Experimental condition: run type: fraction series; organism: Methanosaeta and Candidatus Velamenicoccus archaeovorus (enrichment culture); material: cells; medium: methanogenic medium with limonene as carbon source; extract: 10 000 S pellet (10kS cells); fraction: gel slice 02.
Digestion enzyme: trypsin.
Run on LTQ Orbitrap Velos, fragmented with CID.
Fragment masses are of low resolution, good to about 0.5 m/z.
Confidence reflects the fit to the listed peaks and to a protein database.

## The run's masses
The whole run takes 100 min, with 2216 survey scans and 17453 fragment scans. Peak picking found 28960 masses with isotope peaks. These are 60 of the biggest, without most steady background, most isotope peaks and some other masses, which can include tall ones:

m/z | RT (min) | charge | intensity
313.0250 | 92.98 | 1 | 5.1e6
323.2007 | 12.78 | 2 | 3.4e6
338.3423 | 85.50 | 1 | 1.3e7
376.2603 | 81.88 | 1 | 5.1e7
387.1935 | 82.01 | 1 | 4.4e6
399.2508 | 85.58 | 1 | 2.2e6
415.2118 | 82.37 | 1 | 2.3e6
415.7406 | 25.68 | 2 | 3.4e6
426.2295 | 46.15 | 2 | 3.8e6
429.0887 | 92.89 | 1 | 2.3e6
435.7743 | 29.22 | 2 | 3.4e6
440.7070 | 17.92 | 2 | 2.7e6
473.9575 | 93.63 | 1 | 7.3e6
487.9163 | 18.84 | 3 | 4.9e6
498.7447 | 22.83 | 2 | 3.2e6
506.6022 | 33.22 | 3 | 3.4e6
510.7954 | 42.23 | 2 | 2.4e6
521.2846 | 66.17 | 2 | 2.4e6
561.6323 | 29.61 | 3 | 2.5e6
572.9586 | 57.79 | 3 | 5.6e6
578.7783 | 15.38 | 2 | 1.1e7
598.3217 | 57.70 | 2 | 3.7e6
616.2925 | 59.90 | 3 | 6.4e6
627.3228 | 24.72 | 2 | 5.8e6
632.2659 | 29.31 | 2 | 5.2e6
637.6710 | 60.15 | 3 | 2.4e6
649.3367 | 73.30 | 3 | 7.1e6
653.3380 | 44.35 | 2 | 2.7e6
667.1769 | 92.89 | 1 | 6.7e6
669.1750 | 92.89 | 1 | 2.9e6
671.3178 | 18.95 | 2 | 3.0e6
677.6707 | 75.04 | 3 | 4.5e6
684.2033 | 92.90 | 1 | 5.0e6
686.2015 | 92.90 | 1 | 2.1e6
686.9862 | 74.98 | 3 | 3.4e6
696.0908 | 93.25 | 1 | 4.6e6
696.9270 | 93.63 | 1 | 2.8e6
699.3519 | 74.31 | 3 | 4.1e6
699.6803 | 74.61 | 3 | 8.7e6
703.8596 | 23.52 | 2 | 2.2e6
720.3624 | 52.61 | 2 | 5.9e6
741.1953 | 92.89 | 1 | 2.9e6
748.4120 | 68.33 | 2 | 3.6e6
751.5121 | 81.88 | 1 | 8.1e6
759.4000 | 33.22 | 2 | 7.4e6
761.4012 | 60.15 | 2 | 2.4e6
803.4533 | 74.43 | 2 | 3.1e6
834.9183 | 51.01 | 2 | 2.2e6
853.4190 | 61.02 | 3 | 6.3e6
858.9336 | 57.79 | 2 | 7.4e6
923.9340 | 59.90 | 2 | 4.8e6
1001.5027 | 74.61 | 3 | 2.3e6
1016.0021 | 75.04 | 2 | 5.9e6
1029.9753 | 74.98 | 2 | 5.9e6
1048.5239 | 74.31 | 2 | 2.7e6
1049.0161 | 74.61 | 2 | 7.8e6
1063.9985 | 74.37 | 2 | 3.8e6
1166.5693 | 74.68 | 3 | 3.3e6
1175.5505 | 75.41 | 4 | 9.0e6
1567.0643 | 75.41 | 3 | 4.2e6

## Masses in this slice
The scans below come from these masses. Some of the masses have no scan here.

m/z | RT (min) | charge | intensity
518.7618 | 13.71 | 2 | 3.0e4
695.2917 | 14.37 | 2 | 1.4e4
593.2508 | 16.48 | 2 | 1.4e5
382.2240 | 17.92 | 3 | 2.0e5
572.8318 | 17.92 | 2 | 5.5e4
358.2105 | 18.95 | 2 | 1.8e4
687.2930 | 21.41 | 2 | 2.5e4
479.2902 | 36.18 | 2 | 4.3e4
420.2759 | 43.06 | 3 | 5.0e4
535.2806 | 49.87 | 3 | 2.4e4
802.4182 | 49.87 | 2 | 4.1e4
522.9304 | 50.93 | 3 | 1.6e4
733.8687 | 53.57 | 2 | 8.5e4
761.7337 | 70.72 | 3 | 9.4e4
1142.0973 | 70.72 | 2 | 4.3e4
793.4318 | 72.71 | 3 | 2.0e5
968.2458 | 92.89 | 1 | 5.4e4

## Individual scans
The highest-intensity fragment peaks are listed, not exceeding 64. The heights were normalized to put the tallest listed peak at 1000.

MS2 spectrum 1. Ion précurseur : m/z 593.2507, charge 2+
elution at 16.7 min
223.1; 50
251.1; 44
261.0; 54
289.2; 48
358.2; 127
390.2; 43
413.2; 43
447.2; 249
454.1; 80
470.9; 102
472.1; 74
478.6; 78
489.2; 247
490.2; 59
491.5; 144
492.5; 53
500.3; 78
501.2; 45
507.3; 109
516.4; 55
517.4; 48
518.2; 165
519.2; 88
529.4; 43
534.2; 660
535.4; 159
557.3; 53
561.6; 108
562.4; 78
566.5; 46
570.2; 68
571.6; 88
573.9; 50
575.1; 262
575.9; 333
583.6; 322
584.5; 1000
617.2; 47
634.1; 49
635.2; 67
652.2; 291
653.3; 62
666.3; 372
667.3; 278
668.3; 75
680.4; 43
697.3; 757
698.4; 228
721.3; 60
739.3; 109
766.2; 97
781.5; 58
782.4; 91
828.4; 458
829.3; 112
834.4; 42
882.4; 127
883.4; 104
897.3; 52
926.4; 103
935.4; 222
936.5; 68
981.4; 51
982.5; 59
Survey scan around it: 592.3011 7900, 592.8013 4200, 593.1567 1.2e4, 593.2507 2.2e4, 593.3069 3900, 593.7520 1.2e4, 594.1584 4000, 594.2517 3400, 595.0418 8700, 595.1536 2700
Peptide matches: no peptide assigned

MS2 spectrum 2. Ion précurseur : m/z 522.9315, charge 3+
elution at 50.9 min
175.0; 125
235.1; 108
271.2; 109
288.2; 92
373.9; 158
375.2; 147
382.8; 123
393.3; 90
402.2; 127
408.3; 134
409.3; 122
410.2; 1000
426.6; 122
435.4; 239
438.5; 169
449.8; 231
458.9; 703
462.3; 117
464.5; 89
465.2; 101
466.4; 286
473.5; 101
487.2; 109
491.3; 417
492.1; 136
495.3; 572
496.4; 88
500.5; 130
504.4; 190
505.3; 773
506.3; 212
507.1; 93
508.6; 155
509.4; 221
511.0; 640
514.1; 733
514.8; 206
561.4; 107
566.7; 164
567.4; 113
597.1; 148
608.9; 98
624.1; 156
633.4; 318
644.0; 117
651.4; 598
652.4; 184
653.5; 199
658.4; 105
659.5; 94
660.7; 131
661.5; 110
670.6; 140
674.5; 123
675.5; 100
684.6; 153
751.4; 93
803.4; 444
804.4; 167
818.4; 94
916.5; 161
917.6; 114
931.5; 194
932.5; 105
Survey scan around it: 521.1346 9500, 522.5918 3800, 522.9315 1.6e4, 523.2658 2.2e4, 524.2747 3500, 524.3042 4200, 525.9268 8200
Peptide matches:
1. KVM[Oxidation]SPDELESFLR	0.95
Fragment ions: 175.0 -> y1, 288.2 -> y2, 382.8 -> y6++, 402.2 -> b7++, 435.4 -> y3, 458.9 -> b8++, 462.3 -> b4, 597.1 -> y10++, 651.4 -> y5, 652.4 -> y5 M+1, 670.6 -> y11++, 674.5 -> b6, 803.4 -> b7, 804.4 -> b7 M+1, 916.5 -> b8, 917.6 -> b8 M+1

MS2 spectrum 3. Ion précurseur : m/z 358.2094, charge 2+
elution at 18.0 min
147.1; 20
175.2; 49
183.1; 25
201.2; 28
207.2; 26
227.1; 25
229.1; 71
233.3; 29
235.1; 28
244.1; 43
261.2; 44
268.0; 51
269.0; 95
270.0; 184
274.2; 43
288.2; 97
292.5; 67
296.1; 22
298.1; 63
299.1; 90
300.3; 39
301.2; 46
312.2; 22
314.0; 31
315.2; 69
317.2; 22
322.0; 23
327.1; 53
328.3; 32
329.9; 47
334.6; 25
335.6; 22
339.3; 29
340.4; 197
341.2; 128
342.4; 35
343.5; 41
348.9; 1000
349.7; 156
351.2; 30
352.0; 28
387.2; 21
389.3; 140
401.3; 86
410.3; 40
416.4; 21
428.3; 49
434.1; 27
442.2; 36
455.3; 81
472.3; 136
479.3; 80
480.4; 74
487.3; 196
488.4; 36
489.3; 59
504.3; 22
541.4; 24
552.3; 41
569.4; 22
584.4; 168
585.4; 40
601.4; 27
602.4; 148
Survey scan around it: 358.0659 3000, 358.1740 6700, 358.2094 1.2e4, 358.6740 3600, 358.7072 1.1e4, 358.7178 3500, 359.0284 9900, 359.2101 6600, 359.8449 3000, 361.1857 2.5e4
Peptide matches:
1. GGEALIR	0.99
Fragment ions: 175.2 -> y1, 244.1 -> b3, 288.2 -> y2, 315.2 -> b4, 348.9 -> p-H2O++, 401.3 -> y3, 410.3 -> b5-H2O, 428.3 -> b5, 455.3 -> y4-NH3, 472.3 -> y4, 541.4 -> b6, 584.4 -> y5-NH3, 585.4 -> y5-NH3 M+1, 601.4 -> y5

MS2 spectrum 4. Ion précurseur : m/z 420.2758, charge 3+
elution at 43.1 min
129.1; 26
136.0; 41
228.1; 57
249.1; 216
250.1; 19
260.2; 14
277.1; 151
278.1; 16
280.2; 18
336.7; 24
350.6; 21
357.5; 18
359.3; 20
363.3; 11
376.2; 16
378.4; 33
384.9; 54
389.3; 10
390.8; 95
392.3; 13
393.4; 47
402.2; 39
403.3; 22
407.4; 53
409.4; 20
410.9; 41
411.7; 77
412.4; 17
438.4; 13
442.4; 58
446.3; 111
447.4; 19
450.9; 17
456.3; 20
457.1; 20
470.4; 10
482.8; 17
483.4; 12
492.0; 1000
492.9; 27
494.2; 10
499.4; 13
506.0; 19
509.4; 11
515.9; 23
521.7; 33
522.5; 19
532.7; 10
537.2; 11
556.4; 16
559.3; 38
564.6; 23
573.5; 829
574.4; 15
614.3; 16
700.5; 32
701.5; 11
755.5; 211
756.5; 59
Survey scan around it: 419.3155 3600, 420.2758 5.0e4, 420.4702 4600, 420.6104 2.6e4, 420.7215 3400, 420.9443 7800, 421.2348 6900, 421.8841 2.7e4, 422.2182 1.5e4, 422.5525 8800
Peptide matches:
1. IYVKPVLSVLK	0.99
Fragment ions: 129.1 -> y1-H2O, 136.0 -> Y immonium, 249.1 -> a2, 277.1 -> b2, 350.6 -> b6++, 359.3 -> y3, 378.4 -> y7++, 407.4 -> b7++, 446.3 -> y4, 447.4 -> y4 M+1, 492.0 -> y9++, 559.3 -> y5, 573.5 -> y10++, 700.5 -> b6, 701.5 -> b6 M+1, 755.5 -> y7, 756.5 -> y7 M+1

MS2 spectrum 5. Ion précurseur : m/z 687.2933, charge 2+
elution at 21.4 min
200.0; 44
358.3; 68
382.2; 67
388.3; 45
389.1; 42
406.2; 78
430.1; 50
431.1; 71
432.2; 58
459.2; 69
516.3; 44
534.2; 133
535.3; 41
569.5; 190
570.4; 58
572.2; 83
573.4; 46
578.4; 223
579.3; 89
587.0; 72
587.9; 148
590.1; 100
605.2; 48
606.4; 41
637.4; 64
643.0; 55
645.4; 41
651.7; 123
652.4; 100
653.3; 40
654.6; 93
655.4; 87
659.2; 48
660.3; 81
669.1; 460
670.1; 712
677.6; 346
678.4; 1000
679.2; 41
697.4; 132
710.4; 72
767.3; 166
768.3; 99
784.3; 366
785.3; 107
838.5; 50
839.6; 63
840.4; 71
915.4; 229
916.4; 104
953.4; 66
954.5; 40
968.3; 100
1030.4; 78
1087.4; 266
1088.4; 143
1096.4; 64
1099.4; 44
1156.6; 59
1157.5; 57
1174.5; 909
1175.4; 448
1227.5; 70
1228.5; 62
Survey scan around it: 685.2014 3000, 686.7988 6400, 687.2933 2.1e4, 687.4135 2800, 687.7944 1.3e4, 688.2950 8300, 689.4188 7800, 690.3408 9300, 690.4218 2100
Peptide matches:
1. AQSGDMSYQQMK	0.99
Fragment ions: 200.0 -> b2, 388.3 -> y3-H2O, 406.2 -> y3, 431.1 -> a5, 459.2 -> b5, 534.2 -> y4, 535.3 -> y4 M+1, 572.2 -> b6-H2O, 587.9 -> y10++, 590.1 -> b6, 651.7 -> y11++, 659.2 -> b7-H2O, 678.4 -> p-H2O++, 697.4 -> y5, 767.3 -> y6-NH3, 768.3 -> y6-NH3 M+1, 784.3 -> y6, 785.3 -> y6 M+1, 840.4 -> b8, 915.4 -> y7, 916.4 -> y7 M+1, 968.3 -> b9, 1030.4 -> y8, 1087.4 -> y9, 1088.4 -> y9 M+1, 1096.4 -> b10, 1156.6 -> y10-H2O, 1174.5 -> y10, 1175.4 -> y10 M+1, 1227.5 -> b11, 1228.5 -> b11 M+1

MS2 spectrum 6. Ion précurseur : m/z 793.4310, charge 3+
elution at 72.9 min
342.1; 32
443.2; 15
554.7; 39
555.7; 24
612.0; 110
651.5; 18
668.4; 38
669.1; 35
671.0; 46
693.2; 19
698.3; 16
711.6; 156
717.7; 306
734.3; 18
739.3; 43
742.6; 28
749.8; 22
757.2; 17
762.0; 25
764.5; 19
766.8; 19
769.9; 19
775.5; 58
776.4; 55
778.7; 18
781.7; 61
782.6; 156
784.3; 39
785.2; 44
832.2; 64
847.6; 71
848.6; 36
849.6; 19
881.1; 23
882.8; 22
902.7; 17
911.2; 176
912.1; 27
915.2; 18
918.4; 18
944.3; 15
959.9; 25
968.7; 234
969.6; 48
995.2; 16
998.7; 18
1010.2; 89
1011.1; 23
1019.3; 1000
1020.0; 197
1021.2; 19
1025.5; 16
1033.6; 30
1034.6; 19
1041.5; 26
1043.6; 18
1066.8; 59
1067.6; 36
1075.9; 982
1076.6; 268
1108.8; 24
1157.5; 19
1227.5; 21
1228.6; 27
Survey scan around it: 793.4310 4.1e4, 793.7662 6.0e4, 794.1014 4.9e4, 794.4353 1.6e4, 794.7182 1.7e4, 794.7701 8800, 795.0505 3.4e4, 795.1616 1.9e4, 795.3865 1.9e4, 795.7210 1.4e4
Peptide matches:
1. DIITDGTVEVLNPDLHIATLTK	0.99
Fragment ions: 342.1 -> b3, 612.0 -> y11++, 668.4 -> y12++, 711.6 -> y20-H2O+++, 717.7 -> y20+++ or y13++, 782.6 -> y14++, 832.2 -> y15++, 882.8 -> y16++, 911.2 -> y17++, 968.7 -> y18++, 1019.3 -> y19++, 1075.9 -> y20++, 1108.8 -> y10

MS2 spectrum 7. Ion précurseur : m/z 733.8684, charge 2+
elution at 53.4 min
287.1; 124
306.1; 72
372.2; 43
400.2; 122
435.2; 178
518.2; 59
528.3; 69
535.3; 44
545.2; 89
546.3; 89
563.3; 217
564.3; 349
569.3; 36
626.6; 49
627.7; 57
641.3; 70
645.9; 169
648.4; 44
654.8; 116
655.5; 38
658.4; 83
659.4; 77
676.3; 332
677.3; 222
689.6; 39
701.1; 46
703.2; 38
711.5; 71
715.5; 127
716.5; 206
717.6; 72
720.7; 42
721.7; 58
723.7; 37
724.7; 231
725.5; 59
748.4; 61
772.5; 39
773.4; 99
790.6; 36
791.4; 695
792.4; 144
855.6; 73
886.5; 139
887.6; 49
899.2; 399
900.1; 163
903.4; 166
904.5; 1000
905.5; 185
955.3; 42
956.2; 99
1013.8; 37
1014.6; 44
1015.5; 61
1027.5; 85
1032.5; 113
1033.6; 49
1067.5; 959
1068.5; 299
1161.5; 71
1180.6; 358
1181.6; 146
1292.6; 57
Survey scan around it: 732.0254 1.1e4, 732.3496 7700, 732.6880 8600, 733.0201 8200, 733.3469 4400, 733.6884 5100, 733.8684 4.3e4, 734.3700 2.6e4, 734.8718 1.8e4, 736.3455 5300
Peptide matches:
1. TGQLYLNIEEMR	0.99
Fragment ions: 287.1 -> b3, 306.1 -> y2, 372.2 -> a4, 400.2 -> b4, 435.2 -> y3, 535.3 -> a5, 545.2 -> b5-H2O, 563.3 -> b5, 564.3 -> y4, 645.9 -> y10-H2O++, 648.4 -> a6, 654.8 -> y10++, 658.4 -> b6-H2O, 676.3 -> b6, 677.3 -> y5, 724.7 -> p-H2O++, 772.5 -> b7-H2O, 773.4 -> b7-NH3 or y6-H2O, 791.4 -> y6, 792.4 -> y6 M+1, 886.5 -> b8-NH3 or y7-H2O, 903.4 -> b8, 904.5 -> y7, 905.5 -> y7 M+1, 1014.6 -> b9-H2O, 1015.5 -> b9-NH3, 1032.5 -> b9, 1033.6 -> b9 M+1, 1067.5 -> y8, 1068.5 -> y8 M+1, 1161.5 -> b10, 1180.6 -> y9, 1181.6 -> y9 M+1, 1292.6 -> b11

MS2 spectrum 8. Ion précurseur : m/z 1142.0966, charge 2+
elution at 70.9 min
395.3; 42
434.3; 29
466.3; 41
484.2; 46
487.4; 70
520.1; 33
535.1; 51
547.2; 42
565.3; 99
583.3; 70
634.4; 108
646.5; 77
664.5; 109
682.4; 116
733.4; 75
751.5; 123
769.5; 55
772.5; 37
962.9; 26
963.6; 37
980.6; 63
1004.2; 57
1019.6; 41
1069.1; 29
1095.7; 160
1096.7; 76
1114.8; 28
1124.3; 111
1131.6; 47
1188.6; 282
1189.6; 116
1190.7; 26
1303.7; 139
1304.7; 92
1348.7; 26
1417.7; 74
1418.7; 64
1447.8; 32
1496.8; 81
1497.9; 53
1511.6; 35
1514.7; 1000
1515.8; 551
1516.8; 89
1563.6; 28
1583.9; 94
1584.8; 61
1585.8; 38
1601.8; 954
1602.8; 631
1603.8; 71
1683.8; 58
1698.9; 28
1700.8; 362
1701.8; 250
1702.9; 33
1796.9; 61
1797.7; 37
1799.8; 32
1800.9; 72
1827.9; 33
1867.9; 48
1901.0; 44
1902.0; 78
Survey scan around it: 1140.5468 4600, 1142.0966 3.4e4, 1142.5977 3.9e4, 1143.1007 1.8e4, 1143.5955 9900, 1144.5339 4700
Peptide matches:
1. APTITVVSPNN[Deamidated]GTEEWVAGLVK	0.98
Fragment ions: 466.3 -> b5-H2O, 484.2 -> b5, 487.4 -> y5, 565.3 -> b6-H2O, 583.3 -> b6, 664.5 -> b7-H2O, 682.4 -> b7, 751.5 -> b8-H2O, 769.5 -> b8, 772.5 -> y7, 963.6 -> b10-NH3, 980.6 -> b10, 1095.7 -> b11, 1096.7 -> b11 M+1, 1131.6 -> y10, 1188.6 -> y11, 1189.6 -> y11 M+1, 1303.7 -> y12, 1304.7 -> y12 M+1, 1417.7 -> y13, 1418.7 -> y13 M+1, 1496.8 -> y14-H2O, 1497.9 -> y14-H2O M+1, 1511.6 -> b15, 1514.7 -> y14, 1515.8 -> y14 M+1, 1601.8 -> y15, 1602.8 -> y15 M+1, 1683.8 -> y16-NH3, 1700.8 -> y16, 1701.8 -> y16 M+1, 1796.9 -> b17, 1797.7 -> b17 M+1, 1799.8 -> y17, 1867.9 -> b18, 1901.0 -> y18

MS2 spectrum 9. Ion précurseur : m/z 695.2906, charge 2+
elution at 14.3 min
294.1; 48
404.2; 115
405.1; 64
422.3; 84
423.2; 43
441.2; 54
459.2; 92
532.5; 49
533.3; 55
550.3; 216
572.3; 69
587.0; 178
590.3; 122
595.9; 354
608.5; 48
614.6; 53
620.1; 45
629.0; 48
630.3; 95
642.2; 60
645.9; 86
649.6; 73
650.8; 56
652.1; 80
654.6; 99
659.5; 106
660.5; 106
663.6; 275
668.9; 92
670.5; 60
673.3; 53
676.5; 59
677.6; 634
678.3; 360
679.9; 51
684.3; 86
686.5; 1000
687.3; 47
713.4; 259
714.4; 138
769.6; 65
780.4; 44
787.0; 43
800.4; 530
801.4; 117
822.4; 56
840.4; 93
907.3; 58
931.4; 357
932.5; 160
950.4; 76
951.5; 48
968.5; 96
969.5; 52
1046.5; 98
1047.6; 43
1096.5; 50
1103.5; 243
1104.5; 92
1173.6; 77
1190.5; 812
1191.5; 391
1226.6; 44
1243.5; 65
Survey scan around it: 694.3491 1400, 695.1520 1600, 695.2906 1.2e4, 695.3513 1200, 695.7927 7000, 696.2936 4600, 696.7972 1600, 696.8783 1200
Relative to scan 5, this peptide measures about 15.99 Da heavier. The peaks in common include scan 5's b5, b6, b8, b9 and b10. Moved by the same mass: that scan's b11 to 1243.5, y3 to 422.3, y4 to 550.3, y5 to 713.4, y6 to 800.4.
Peptide matches:
1. AQSGDMSYQQM[Oxidation]K	0.99
Fragment ions: 294.1 -> y2, 404.2 -> y3-H2O, 422.3 -> y3, 441.2 -> b5-H2O, 459.2 -> b5, 533.3 -> y4-NH3, 550.3 -> y4, 572.3 -> b6-H2O, 587.0 -> y10-H2O++, 590.3 -> b6, 595.9 -> y10++, 686.5 -> p-H2O++, 713.4 -> y5, 714.4 -> y5 M+1, 800.4 -> y6, 801.4 -> y6 M+1, 822.4 -> b8-H2O, 840.4 -> b8, 931.4 -> y7, 932.5 -> y7 M+1, 950.4 -> b9-H2O, 968.5 -> b9, 969.5 -> b9 M+1, 1046.5 -> y8, 1047.6 -> y8 M+1, 1096.5 -> b10, 1103.5 -> y9, 1104.5 -> y9 M+1, 1173.6 -> y10-NH3, 1190.5 -> y10, 1191.5 -> y10 M+1, 1226.6 -> b11-NH3, 1243.5 -> b11

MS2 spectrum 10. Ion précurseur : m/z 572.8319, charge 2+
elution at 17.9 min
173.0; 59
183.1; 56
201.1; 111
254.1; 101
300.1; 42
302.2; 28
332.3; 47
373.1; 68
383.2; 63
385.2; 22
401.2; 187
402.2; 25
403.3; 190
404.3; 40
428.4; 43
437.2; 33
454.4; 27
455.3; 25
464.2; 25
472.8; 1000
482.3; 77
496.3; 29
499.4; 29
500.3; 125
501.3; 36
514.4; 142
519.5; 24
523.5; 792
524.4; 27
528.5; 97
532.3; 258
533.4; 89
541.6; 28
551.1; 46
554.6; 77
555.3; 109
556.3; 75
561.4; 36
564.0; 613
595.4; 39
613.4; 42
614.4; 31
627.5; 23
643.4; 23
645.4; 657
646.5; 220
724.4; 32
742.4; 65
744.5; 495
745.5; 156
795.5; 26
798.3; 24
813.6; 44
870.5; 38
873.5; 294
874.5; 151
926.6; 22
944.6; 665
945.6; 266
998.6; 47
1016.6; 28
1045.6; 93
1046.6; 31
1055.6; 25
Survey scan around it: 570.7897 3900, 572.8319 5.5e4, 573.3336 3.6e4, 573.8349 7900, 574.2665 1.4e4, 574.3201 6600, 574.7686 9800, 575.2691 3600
Peptide matches:
1. VTAEVIEAGKK	0.99
Fragment ions: 183.1 -> b2-H2O, 201.1 -> b2, 254.1 -> b3-H2O, 332.3 -> y3, 383.2 -> b4-H2O, 401.2 -> b4, 402.2 -> b4 M+1, 403.3 -> y4, 404.3 -> y4 M+1, 437.2 -> y8++, 472.8 -> y9++, 482.3 -> b5-H2O, 500.3 -> b5, 501.3 -> b5 M+1, 514.4 -> y5-H2O or y10-H2O++, 523.5 -> y10++, 532.3 -> y5, 533.4 -> y5 M+1, 564.0 -> p-H2O++, 595.4 -> b6-H2O, 613.4 -> b6, 627.5 -> y6-H2O, 645.4 -> y6, 646.5 -> y6 M+1, 724.4 -> b7-H2O, 742.4 -> b7, 744.5 -> y7, 745.5 -> y7 M+1, 795.5 -> b8-H2O, 813.6 -> b8, 870.5 -> b9, 873.5 -> y8, 874.5 -> y8 M+1, 926.6 -> y9-H2O, 944.6 -> y9, 945.6 -> y9 M+1, 998.6 -> b10, 1045.6 -> y10, 1046.6 -> y10 M+1

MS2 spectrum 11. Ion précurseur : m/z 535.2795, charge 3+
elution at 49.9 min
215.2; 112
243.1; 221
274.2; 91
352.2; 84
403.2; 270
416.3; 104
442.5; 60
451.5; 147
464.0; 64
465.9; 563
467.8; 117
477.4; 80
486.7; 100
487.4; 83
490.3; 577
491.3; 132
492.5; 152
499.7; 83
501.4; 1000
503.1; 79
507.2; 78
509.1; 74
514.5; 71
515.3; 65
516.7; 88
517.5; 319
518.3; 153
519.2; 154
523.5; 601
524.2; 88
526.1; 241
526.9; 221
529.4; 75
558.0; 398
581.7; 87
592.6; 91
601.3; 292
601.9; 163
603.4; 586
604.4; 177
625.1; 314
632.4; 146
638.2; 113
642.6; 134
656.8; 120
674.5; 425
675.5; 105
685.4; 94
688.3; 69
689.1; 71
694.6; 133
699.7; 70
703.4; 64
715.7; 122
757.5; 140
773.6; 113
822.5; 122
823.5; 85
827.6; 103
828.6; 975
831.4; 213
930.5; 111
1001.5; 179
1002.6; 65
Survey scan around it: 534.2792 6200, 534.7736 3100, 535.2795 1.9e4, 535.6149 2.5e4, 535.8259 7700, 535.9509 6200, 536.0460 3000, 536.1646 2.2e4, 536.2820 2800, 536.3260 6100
Peptide matches:
1. TDSTQVAQVALSEVR	0.99
Fragment ions: 274.2 -> y2, 352.2 -> b7++, 403.2 -> y3, 416.3 -> b8++, 442.5 -> y8-H2O++, 451.5 -> y8++, 465.9 -> b9++, 490.3 -> y4, 491.3 -> y4 M+1, 492.5 -> b10-H2O++, 501.4 -> b10++, 529.4 -> p-H2O+++, 558.0 -> b11++, 603.4 -> y5, 604.4 -> y5 M+1, 632.4 -> b6, 674.5 -> y6, 675.5 -> y6 M+1, 685.4 -> b7-H2O or y13-H2O++, 694.6 -> y13++, 703.4 -> b7, 715.7 -> b14++, 773.6 -> y7, 831.4 -> b8, 930.5 -> b9, 1001.5 -> b10, 1002.6 -> b10 M+1

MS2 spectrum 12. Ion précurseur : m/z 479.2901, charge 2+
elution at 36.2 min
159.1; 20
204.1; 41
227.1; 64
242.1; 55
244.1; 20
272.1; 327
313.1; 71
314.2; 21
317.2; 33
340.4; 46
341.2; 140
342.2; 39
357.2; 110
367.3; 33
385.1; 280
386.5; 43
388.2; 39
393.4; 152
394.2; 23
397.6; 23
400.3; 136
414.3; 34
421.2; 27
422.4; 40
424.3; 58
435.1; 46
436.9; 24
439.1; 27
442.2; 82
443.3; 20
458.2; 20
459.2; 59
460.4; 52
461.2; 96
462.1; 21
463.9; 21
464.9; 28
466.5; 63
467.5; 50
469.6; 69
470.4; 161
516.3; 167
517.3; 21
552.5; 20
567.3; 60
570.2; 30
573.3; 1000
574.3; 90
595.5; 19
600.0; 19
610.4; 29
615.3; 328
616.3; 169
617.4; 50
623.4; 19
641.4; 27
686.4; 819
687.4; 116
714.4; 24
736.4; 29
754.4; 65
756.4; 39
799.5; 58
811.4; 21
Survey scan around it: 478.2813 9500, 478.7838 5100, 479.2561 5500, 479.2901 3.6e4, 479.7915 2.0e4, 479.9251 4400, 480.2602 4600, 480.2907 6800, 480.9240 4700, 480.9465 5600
Peptide matches:
1. TGILGGAALGK	0.99
Fragment ions: 159.1 -> b2, 204.1 -> y2, 244.1 -> a3, 272.1 -> b3, 317.2 -> y3, 357.2 -> a4, 367.3 -> b4-H2O, 385.1 -> b4, 388.2 -> y4, 400.3 -> y9++, 424.3 -> b5-H2O, 442.2 -> b5, 443.3 -> b5 M+1, 470.4 -> p-H2O++, 516.3 -> y6, 517.3 -> y6 M+1, 573.3 -> y7, 574.3 -> y7 M+1, 623.4 -> b8-H2O, 641.4 -> b8, 686.4 -> y8, 687.4 -> y8 M+1, 736.4 -> b9-H2O, 754.4 -> b9, 799.5 -> y9, 811.4 -> b10

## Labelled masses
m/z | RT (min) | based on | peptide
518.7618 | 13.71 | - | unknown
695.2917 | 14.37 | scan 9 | AQSGDMSYQQM[Oxidation]K
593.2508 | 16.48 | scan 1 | unknown
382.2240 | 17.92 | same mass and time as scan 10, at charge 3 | VTAEVIEAGKK
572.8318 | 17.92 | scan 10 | VTAEVIEAGKK
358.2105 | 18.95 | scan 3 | GGEALIR
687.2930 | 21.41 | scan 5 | AQSGDMSYQQMK
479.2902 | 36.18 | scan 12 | TGILGGAALGK
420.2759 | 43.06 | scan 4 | IYVKPVLSVLK
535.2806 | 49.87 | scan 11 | TDSTQVAQVALSEVR
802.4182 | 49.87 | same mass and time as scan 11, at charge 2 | TDSTQVAQVALSEVR
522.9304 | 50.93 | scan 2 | KVM[Oxidation]SPDELESFLR
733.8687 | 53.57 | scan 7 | TGQLYLNIEEMR
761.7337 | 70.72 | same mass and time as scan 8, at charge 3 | APTITVVSPNN[Deamidated]GTEEWVAGLVK
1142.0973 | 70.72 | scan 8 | APTITVVSPNN[Deamidated]GTEEWVAGLVK
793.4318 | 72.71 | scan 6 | DIITDGTVEVLNPDLHIATLTK
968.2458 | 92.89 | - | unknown